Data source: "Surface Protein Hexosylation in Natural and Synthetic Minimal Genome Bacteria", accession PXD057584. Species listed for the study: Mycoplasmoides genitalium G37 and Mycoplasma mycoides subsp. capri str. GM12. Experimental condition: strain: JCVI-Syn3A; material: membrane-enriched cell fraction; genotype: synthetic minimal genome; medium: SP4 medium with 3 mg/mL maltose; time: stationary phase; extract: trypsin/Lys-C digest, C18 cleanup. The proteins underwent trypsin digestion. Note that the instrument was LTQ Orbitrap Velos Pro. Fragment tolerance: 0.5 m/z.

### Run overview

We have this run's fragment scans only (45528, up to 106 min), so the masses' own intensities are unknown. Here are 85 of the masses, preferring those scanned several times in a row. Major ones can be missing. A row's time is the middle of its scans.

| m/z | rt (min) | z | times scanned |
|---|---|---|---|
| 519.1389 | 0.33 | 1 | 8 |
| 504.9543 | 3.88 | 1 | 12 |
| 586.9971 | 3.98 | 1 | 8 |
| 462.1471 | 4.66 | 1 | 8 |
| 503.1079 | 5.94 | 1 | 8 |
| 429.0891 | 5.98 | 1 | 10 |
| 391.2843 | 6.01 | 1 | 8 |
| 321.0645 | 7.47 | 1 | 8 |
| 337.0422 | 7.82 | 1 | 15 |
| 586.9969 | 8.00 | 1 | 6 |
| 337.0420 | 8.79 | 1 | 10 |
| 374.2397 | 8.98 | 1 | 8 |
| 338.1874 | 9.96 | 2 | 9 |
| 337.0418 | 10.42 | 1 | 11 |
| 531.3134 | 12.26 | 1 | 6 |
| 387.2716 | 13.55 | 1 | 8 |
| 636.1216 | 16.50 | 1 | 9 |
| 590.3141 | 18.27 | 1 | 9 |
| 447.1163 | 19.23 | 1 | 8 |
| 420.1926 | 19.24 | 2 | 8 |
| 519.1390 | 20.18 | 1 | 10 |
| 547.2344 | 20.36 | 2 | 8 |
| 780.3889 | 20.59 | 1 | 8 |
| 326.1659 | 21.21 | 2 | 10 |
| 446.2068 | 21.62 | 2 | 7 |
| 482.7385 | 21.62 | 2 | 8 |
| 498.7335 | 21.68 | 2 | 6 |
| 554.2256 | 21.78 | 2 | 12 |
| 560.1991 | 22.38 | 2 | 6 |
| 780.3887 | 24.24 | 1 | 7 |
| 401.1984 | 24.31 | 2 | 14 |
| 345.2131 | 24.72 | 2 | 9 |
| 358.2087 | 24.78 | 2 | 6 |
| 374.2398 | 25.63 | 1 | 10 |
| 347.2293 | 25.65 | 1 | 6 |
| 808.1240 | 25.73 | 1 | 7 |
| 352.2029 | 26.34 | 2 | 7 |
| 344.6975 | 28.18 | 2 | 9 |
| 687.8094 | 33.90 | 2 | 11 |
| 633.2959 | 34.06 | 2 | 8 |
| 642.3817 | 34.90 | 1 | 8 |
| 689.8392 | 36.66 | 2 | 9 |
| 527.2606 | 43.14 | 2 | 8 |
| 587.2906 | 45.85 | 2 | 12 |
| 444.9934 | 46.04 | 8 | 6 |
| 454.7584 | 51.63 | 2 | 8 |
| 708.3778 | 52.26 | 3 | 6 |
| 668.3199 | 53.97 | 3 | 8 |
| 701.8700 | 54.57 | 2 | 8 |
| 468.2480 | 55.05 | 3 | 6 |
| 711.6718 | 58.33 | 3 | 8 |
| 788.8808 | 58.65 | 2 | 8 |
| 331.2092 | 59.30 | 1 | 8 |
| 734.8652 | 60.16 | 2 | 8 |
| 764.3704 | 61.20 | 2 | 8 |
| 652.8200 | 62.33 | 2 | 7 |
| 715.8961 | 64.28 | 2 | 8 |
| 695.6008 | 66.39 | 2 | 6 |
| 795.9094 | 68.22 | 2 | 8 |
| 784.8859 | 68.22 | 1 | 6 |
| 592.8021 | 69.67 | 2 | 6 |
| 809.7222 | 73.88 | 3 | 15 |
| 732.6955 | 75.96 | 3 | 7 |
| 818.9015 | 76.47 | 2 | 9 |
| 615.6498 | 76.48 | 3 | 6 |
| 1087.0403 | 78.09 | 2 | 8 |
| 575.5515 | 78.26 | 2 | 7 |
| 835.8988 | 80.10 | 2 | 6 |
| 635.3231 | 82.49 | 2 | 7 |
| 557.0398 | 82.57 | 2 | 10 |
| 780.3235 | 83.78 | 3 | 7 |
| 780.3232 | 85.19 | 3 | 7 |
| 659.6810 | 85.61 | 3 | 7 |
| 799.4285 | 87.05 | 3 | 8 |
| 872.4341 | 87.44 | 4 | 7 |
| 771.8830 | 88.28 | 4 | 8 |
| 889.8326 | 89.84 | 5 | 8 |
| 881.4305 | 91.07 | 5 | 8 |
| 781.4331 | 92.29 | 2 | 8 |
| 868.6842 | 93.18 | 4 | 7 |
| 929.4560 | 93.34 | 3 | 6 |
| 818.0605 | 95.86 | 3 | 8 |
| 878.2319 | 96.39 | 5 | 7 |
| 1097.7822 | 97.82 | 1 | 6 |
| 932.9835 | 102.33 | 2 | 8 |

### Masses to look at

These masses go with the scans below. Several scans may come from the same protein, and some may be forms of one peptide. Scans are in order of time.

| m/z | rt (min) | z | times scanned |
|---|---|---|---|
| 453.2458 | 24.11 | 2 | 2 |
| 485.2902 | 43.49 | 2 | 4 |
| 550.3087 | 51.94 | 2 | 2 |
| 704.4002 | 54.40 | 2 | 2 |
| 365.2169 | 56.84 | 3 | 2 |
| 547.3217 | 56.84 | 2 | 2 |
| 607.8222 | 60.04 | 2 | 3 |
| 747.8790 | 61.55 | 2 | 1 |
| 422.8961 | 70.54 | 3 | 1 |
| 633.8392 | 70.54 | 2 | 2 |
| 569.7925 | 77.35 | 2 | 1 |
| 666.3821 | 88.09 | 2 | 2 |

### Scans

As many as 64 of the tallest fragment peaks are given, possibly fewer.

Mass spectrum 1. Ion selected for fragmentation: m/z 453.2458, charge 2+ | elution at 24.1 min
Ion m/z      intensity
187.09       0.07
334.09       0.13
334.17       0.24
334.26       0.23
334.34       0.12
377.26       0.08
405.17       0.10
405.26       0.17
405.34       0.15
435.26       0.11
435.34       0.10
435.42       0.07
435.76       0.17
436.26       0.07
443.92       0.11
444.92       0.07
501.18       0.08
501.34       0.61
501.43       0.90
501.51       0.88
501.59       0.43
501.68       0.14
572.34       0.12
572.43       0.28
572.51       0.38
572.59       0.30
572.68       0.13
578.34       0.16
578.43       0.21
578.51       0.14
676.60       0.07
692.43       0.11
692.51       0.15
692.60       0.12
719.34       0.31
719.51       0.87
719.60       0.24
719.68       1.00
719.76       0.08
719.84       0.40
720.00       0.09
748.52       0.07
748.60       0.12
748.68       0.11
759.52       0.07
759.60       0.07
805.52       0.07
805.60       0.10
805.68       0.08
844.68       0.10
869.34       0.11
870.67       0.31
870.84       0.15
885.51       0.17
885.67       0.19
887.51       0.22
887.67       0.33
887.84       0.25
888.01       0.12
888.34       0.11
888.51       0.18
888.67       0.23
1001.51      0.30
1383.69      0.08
Peak identities:
* 501.43 = y4
* 572.51 = y5
* 719.68 = y6
* 187.09 = b2
* 334.17 = b3
* 405.26 = b4
* 759.60 = b7
* 377.26 = a4
Peptide matches:
1) GEFAPTRK	60%

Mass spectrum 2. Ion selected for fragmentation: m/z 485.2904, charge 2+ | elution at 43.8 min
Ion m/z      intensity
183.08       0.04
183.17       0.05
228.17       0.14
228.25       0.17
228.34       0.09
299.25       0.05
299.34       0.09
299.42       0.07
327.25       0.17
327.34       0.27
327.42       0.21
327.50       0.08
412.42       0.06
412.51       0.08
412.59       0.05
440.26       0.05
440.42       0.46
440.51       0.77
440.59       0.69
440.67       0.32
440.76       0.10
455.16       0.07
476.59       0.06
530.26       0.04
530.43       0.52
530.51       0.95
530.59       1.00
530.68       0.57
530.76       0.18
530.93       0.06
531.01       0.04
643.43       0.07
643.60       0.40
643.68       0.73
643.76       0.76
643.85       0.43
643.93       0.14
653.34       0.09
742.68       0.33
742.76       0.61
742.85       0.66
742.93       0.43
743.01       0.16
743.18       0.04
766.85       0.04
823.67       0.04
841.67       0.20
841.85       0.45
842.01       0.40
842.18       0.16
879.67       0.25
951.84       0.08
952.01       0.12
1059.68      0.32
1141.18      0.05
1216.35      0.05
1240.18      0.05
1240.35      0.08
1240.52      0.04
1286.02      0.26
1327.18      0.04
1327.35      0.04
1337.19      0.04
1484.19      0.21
Peak identities:
* 530.59 = y6
* 643.76 = y7
* 742.85 = y8
* 841.85 = y9
* 228.25 = b3
* 327.34 = b4
* 440.51 = b5
* 766.85 = b9
* 299.34 = a4
* 476.59 = precursor-H2O(2+)
Peptide matches:
1) GAVVLPAGTGK	90%

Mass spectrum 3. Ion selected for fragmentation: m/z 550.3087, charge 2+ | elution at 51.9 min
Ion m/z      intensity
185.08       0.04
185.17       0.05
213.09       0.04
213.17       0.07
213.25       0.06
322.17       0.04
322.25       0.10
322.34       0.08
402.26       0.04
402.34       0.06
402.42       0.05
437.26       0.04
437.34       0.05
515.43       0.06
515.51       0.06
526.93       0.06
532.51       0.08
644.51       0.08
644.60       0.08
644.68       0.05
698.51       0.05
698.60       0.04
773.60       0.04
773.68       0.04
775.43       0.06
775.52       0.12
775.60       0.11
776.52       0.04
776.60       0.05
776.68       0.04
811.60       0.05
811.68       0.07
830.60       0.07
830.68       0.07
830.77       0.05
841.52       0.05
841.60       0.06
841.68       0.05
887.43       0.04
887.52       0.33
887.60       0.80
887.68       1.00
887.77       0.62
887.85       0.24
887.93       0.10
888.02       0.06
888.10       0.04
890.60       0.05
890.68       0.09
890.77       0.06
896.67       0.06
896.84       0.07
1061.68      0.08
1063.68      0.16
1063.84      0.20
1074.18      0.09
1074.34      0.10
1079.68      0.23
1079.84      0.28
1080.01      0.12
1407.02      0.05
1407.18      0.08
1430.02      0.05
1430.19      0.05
Peak identities:
* 402.34 = y3
* 515.43 = y4
* 644.60 = y5
* 773.68 = y6
* 830.68 = y7
* 887.68 = y8
* 213.17 = b2
* 698.51 = b7
* 811.68 = b8
Peptide matches:
1) IVGGEELINR	85%

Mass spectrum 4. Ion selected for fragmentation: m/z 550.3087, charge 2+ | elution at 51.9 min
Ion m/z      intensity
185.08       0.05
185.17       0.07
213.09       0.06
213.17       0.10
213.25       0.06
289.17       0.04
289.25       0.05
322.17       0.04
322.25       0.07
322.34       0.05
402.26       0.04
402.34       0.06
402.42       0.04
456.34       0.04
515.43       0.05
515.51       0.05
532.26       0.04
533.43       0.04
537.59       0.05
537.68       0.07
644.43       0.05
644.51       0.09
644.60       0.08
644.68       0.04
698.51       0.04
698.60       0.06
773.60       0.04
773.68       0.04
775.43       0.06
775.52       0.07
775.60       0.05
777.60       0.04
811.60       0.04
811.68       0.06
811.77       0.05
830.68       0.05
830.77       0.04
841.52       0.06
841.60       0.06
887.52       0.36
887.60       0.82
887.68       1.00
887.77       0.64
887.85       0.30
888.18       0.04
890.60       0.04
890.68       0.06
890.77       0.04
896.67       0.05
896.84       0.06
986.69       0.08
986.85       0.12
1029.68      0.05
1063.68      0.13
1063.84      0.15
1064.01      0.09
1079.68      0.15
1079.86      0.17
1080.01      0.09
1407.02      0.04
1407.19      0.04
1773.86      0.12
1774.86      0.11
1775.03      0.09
The same precursor as scan 3 and at about the same time. Shared peaks include that scan's b7, b8, y3, y4, y5, y6, y7 and y8.
Peak identities:
* 289.25 = y2
* 402.34 = y3
* 515.43 = y4
* 644.51 = y5
* 773.60 = y6
* 830.68 = y7
* 887.68 = y8
* 986.85 = y9
* 213.17 = b2
* 456.34 = b5
* 698.60 = b7
* 811.68 = b8
* 185.17 = a2
Peptide matches:
1) IVGGEELINR	90%

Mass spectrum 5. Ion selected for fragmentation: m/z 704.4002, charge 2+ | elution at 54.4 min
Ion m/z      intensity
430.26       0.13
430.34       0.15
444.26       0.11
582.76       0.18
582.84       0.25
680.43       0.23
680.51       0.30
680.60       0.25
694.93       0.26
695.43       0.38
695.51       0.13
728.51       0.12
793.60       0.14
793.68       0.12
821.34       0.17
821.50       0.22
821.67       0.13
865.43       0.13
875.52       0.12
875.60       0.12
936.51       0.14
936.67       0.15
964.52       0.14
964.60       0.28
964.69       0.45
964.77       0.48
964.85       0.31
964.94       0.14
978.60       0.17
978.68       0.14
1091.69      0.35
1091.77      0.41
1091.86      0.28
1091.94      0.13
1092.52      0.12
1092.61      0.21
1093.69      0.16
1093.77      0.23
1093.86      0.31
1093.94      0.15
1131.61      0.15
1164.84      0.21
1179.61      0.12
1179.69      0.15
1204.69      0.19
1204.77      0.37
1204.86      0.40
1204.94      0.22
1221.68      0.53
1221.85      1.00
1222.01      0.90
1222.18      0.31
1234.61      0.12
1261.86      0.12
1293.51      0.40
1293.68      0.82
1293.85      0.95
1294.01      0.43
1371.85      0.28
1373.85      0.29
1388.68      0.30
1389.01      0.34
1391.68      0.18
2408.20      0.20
Peak identities:
* 430.34 = y4
* 680.51 = y6
* 793.60 = y7
* 964.77 = y9
* 1093.86 = y10
* 1221.85 = y11
* 444.26 = b4
* 728.51 = b7
* 865.43 = b8
* 978.60 = b9
* 1091.77 = b10
* 1204.86 = b11
* 1261.86 = b12
* 695.43 = precursor-H2O(2+)
Peptide matches:
1) ADKEGNIHLIIGK	90%

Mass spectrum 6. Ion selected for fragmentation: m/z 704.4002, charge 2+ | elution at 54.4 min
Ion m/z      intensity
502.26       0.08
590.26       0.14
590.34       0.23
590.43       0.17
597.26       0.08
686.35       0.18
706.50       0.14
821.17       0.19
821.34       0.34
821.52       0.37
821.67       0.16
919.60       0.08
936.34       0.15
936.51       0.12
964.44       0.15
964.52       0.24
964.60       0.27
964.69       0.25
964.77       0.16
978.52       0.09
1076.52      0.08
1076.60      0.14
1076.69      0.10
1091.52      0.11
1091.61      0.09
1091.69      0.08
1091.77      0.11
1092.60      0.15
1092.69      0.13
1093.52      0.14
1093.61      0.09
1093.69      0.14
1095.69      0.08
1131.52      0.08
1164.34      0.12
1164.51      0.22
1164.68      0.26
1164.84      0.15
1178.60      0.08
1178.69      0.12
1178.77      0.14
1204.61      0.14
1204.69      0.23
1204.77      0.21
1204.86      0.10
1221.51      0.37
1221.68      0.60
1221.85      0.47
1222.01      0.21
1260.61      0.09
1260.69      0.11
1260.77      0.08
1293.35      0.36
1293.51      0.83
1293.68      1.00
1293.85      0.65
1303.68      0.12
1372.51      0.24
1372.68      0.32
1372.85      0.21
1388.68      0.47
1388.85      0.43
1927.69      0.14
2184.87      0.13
The same precursor as scan 5 and at about the same time. Recurring here: that scan's b9, b10, b11, y9 and y11.
Peak identities:
* 964.60 = y9
* 1221.68 = y11
* 978.52 = b9
* 1091.77 = b10
* 1204.69 = b11
* 1076.60 = y10-NH3
* 597.26 = b6-H2O
Peptide matches:
1) ADKEGNIHLIIGK	90%

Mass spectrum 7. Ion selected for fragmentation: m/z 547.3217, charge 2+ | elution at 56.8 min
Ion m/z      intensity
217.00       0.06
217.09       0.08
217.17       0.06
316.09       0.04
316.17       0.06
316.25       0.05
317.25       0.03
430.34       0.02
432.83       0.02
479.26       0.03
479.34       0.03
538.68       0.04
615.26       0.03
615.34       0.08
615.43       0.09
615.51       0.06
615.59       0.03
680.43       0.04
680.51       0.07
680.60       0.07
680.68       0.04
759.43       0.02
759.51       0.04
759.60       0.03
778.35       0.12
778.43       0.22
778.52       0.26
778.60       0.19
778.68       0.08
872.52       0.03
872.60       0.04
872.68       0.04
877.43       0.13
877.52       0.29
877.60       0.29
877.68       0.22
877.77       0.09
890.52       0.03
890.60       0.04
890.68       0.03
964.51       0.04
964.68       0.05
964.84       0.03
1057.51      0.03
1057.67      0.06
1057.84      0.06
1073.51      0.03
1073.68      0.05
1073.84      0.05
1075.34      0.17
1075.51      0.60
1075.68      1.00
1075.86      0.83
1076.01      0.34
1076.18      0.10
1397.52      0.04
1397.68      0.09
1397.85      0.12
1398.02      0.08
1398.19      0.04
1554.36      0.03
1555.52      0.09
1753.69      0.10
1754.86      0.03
Compared with scan 5, this peptide measures about 314.16 Da lighter. Shared peaks include scan 5's y4, y6 and y9.
Peak identities:
* 430.34 = y4
* 680.60 = y6
* 964.68 = y9
* 759.51 = b7-H2O
* 872.60 = b8-H2O
Peptide matches:
1) EGNIHLIIGK	90%

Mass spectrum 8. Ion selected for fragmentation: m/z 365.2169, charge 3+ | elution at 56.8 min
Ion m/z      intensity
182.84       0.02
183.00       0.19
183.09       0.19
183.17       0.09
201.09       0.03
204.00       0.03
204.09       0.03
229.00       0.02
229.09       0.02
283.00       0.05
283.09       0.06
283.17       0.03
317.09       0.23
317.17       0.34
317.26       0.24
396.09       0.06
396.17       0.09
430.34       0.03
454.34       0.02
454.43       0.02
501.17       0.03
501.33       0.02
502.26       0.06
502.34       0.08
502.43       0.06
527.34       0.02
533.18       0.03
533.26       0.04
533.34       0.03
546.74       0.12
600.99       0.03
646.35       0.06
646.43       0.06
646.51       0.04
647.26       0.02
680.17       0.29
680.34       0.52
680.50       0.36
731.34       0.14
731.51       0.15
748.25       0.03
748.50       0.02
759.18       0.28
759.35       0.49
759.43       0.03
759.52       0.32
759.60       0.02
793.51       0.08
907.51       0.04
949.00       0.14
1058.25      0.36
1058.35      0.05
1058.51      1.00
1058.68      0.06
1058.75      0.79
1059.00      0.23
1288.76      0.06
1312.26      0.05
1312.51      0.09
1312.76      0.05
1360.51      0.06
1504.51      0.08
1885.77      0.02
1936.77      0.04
Against scan 5, the neutral mass is about 314.16 Da lighter. Shared peaks include that scan's y4, y6 and y7. Moved by the same mass: scan 5's y11 to 907.51 (y8 here).
Peak identities:
* 204.09 = y2
* 317.17 = y3
* 430.34 = y4
* 680.34 = y6
* 793.51 = y7
* 907.51 = y8
* 283.09 = b3-H2O
* 396.17 = b4-H2O
* 533.26 = b5-H2O
* 646.43 = b6-H2O
* 759.35 = b7-H2O
Peptide matches:
1) EGNIHLIIGK	90%

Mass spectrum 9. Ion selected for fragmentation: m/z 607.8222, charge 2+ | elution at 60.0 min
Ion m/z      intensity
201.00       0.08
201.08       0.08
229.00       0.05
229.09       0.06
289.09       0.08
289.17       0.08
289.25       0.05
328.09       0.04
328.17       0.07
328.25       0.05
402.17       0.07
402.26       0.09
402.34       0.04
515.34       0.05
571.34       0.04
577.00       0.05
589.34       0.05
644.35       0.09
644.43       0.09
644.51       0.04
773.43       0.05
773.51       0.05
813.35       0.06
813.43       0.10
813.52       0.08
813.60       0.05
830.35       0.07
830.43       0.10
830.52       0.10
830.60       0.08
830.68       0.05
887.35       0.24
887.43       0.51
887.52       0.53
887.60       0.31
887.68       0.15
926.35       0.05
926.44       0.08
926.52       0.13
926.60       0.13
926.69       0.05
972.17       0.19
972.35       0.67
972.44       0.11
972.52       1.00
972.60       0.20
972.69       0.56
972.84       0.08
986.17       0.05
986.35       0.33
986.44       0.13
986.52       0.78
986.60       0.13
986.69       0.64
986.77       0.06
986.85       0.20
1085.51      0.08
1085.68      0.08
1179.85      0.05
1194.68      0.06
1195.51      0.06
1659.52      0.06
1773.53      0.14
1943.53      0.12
Compared with scan 3, the neutral mass is about 115.03 Da heavier. Shared peaks include that scan's y3, y4, y5, y6, y7 and y8. Moved by the same mass: scan 3's b2 to 328.17 (b3 here), b7 to 813.43 (b8 here), b8 to 926.60 (b9 here).
Peak identities:
* 289.17 = y2
* 402.26 = y3
* 515.34 = y4
* 644.43 = y5
* 773.43 = y6
* 830.43 = y7
* 887.52 = y8
* 986.52 = y9
* 229.09 = b2
* 328.17 = b3
* 571.34 = b6
* 813.43 = b8
* 926.60 = b9
* 201.08 = a2
Peptide matches:
1) DIVGGEELINR	99%

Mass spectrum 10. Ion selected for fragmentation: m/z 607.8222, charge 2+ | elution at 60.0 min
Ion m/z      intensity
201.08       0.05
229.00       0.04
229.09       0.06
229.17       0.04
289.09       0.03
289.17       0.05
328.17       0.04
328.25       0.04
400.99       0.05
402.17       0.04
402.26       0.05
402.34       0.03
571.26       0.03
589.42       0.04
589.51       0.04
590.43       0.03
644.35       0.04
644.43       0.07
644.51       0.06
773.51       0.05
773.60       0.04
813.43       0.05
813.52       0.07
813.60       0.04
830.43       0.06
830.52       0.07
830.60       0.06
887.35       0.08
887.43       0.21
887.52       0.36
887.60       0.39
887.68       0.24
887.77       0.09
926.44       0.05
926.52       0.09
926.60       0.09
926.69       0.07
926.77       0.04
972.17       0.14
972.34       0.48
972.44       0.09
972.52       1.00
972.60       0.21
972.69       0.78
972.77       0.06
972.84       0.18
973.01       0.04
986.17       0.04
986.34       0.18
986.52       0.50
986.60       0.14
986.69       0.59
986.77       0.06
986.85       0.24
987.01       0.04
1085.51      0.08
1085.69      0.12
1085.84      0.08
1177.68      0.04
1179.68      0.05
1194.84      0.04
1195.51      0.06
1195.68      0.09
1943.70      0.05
Same precursor as scan 9 and at about the same time. Recurring here: scan 9's b9, y2, y3, y5, y6, y7, y8 and y9.
Peak identities:
* 289.17 = y2
* 402.26 = y3
* 644.43 = y5
* 773.51 = y6
* 830.52 = y7
* 887.60 = y8
* 986.69 = y9
* 229.09 = b2
* 328.17 = b3
* 571.26 = b6
* 926.52 = b9
* 201.08 = a2
Peptide matches:
1) DIVGGEELINR	90%

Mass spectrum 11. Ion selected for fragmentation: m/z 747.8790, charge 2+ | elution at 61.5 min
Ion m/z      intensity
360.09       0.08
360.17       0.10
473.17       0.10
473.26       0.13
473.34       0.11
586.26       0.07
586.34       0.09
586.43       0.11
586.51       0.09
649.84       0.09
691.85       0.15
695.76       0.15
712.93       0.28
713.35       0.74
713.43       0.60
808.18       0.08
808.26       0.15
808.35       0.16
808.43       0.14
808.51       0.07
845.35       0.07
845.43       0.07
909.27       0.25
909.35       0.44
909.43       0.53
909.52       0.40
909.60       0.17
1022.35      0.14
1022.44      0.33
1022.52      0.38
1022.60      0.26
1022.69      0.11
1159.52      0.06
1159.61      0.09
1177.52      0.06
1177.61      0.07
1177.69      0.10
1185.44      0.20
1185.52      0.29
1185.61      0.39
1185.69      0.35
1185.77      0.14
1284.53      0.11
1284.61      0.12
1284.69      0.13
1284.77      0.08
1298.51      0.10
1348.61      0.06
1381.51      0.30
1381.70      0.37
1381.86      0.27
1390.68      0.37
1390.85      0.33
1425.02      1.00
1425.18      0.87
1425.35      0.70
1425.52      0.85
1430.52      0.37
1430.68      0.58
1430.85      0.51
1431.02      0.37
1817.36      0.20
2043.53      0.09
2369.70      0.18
Peak identities:
* 808.35 = y7
* 909.43 = y8
* 1022.52 = y9
* 1185.61 = y10
* 1284.69 = y11
* 1381.70 = y12
* 473.26 = b4
* 586.43 = b5
* 1177.69 = b10
* 1348.61 = b12
* 1159.61 = b10-H2O
Peptide matches:
1) IPVYITEDM[Oxidation]VGNK	90%

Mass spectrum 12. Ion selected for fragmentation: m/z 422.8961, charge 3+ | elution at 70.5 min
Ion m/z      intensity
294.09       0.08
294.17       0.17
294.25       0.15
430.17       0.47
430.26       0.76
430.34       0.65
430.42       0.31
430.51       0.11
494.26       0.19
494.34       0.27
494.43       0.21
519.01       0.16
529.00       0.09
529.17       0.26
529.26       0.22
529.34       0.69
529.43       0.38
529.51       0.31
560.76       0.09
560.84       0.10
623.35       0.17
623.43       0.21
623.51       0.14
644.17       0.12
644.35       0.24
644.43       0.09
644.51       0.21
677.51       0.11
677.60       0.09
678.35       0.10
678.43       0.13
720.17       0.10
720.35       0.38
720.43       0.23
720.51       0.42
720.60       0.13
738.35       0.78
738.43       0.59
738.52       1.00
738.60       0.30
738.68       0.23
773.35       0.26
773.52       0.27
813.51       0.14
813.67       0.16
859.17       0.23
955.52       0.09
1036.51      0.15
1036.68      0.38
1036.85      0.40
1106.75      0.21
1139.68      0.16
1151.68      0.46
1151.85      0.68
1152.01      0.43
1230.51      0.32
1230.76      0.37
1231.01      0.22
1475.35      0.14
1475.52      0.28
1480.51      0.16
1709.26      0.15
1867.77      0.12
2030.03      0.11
Peak identities:
* 294.17 = y2
* 494.34 = y4
* 623.43 = y5
* 738.52 = y6
* 430.26 = b4
* 529.34 = b5
* 644.35 = b6
* 773.52 = b7
* 720.43 = y6-H2O
* 955.52 = b9-H2O
* 560.76 = b10(2+) or y10-H2O(2+)
Peptide matches:
1) KGPFVDESLFK	99%

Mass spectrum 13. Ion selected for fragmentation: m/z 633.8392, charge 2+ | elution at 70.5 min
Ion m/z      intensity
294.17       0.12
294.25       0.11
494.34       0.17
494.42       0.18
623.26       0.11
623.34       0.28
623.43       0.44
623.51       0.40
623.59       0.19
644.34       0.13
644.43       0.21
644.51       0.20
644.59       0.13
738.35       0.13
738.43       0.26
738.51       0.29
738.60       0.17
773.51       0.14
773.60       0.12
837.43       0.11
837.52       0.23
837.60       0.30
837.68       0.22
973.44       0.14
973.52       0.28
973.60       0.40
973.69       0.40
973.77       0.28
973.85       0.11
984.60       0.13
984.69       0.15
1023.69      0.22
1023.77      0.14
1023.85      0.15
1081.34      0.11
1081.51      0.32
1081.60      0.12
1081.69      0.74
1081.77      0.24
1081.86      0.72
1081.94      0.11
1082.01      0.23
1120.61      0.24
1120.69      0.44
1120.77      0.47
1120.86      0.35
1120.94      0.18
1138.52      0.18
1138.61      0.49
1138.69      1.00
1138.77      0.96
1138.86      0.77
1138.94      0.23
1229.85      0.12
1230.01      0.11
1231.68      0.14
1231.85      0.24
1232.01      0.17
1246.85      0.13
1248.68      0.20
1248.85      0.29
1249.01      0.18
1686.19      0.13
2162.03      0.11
Same neutral mass as scan 12, at another charge and at about the same time. The peaks in common include that scan's b6, b7, y2, y4, y5 and y6.
Peak identities:
* 294.17 = y2
* 494.42 = y4
* 623.43 = y5
* 738.51 = y6
* 837.60 = y7
* 984.69 = y8
* 1081.69 = y9
* 1138.69 = y10
* 644.43 = b6
* 773.51 = b7
* 973.60 = b9
* 1120.77 = b10
Peptide matches:
1) KGPFVDESLFK	90%

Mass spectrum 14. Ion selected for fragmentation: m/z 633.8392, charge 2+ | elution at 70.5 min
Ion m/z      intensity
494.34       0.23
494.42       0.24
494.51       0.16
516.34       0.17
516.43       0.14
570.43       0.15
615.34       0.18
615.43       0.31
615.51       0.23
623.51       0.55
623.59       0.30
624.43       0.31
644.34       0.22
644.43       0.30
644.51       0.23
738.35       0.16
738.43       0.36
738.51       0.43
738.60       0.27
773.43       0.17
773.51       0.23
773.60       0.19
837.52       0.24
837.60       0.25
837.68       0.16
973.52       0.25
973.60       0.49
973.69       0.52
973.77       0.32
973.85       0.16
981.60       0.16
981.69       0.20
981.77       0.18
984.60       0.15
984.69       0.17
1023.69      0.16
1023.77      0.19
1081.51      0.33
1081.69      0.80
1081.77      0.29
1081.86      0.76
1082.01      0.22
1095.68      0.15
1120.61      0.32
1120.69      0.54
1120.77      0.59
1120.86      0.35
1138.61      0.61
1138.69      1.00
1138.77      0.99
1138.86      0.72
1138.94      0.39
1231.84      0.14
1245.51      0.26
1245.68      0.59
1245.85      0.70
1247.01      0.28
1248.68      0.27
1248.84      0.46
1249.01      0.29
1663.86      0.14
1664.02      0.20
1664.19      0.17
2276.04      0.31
The same precursor as scan 13 and at about the same time. The peaks in common include that scan's b10, y4, y5, y6, y7, y8, y9 and y10.
Peak identities:
* 494.42 = y4
* 623.51 = y5
* 738.51 = y6
* 837.60 = y7
* 984.69 = y8
* 1081.69 = y9
* 1138.69 = y10
* 644.43 = b6
* 773.51 = b7
* 973.69 = b9
* 1120.77 = b10
Peptide matches:
1) KGPFVDESLFK	90%

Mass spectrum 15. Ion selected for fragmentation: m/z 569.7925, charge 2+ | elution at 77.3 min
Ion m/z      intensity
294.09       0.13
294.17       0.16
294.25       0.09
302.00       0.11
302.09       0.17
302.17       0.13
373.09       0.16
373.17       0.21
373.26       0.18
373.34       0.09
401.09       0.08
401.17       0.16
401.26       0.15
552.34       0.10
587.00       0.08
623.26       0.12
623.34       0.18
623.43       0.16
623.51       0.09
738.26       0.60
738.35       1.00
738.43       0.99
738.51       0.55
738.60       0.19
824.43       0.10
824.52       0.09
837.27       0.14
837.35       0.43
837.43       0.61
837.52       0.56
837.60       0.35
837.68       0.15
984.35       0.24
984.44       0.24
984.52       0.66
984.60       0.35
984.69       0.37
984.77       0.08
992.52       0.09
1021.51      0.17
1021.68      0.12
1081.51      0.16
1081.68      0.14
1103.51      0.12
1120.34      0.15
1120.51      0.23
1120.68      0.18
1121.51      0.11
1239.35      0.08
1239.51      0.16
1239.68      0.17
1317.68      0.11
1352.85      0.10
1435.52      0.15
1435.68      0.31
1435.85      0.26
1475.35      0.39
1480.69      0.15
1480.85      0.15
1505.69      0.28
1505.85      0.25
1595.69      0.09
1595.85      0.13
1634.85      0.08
Relative to scan 13, the neutral mass is about 128.09 Da lighter. Recurring here: that scan's y2, y5, y6, y7, y8 and y9. Moved by the same mass: scan 13's b10 to 992.52 (b9 here).
Peak identities:
* 294.17 = y2
* 623.34 = y5
* 738.35 = y6
* 837.43 = y7
* 984.52 = y8
* 1081.51 = y9
* 302.09 = b3
* 401.17 = b4
* 992.52 = b9
* 373.17 = a4
Peptide matches:
1) GPFVDESLFK	99%

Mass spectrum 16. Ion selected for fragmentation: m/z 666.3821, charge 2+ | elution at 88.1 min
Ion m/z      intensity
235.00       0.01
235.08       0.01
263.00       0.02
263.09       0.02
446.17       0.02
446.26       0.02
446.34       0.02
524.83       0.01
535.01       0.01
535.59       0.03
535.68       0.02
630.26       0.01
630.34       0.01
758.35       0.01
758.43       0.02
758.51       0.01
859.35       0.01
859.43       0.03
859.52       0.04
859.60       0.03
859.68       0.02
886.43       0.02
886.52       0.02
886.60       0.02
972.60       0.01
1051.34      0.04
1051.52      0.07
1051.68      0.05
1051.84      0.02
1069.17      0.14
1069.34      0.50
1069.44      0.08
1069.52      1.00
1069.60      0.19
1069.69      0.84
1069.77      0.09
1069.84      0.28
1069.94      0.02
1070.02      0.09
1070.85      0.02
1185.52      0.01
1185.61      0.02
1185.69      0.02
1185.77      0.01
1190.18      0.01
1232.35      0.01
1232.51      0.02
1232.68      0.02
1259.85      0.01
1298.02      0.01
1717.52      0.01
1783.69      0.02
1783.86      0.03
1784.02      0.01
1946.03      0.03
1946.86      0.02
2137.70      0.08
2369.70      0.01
Peak identities:
* 446.26 = y4
* 859.52 = y8
* 1069.52 = y10
* 535.59 = y10(2+)
* 1232.51 = y11
* 263.09 = b2
* 886.52 = b8
* 1185.61 = b11
* 1051.52 = y10-H2O
Peptide matches:
1) VYPLTQALDLAK	90%

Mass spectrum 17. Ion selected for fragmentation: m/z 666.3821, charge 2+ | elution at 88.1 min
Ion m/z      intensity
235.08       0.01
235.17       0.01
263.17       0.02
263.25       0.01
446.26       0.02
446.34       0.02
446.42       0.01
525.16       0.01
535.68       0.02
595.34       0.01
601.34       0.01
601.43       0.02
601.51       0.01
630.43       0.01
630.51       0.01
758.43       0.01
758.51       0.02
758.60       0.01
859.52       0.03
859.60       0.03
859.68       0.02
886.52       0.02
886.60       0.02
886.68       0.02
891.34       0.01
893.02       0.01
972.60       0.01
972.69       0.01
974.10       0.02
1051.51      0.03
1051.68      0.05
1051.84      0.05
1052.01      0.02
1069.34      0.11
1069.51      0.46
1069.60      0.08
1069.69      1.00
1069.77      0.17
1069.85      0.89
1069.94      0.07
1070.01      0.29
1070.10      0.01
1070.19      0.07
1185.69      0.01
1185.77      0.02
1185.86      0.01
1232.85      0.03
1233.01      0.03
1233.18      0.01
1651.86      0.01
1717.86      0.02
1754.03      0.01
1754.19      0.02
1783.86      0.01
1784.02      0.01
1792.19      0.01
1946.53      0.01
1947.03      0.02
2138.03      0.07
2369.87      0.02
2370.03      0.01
Same precursor as scan 16 and at about the same time. Shared peaks include scan 16's b8, b11, y4, y8, y10 and y10(2+).
Peak identities:
* 446.34 = y4
* 859.60 = y8
* 1069.69 = y10
* 535.68 = y10(2+)
* 1233.01 = y11
* 886.60 = b8
* 1185.77 = b11
* 1051.68 = y10-H2O
Peptide matches:
1) VYPLTQALDLAK	90%

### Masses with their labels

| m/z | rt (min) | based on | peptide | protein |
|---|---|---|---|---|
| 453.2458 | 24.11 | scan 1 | GEFAPTRK (uncertain) | rpsS, if the peptide is right |
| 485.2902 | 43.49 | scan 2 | GAVVLPAGTGK | rplA |
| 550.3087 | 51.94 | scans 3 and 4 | IVGGEELINR | rplA |
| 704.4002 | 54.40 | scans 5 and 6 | ADKEGNIHLIIGK | rplA |
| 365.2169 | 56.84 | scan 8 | EGNIHLIIGK | rplA |
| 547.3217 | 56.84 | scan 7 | EGNIHLIIGK | rplA |
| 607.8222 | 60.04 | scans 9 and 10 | DIVGGEELINR | rplA |
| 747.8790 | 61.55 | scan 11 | IPVYITEDM[Oxidation]VGNK | rpsS |
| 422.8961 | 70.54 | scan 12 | KGPFVDESLFK | rpsS |
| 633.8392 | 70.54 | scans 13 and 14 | KGPFVDESLFK | rpsS |
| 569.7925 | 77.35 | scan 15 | GPFVDESLFK | rpsS |
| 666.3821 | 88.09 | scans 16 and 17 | VYPLTQALDLAK | rplA |

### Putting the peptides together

- Scans 2, 3, 4, 5, 6, 7, 8, 9, 10, 16 and 17: 6 peptides of Large ribosomal subunit protein uL1 (rplA, Q6MRY7, Mycoplasma mycoides). These scans cover residues 20-31, 61-71, 92-102 and 165-177 of its 226 residues.
- Scans 11, 12, 13, 14 and 15: 3 peptides of Small ribosomal subunit protein uS19 (rpsS, Q6MSM9, Mycoplasma mycoides). These scans cover residues 7-17 and 55-67 of its 88 residues. Scan 1 may belong here too.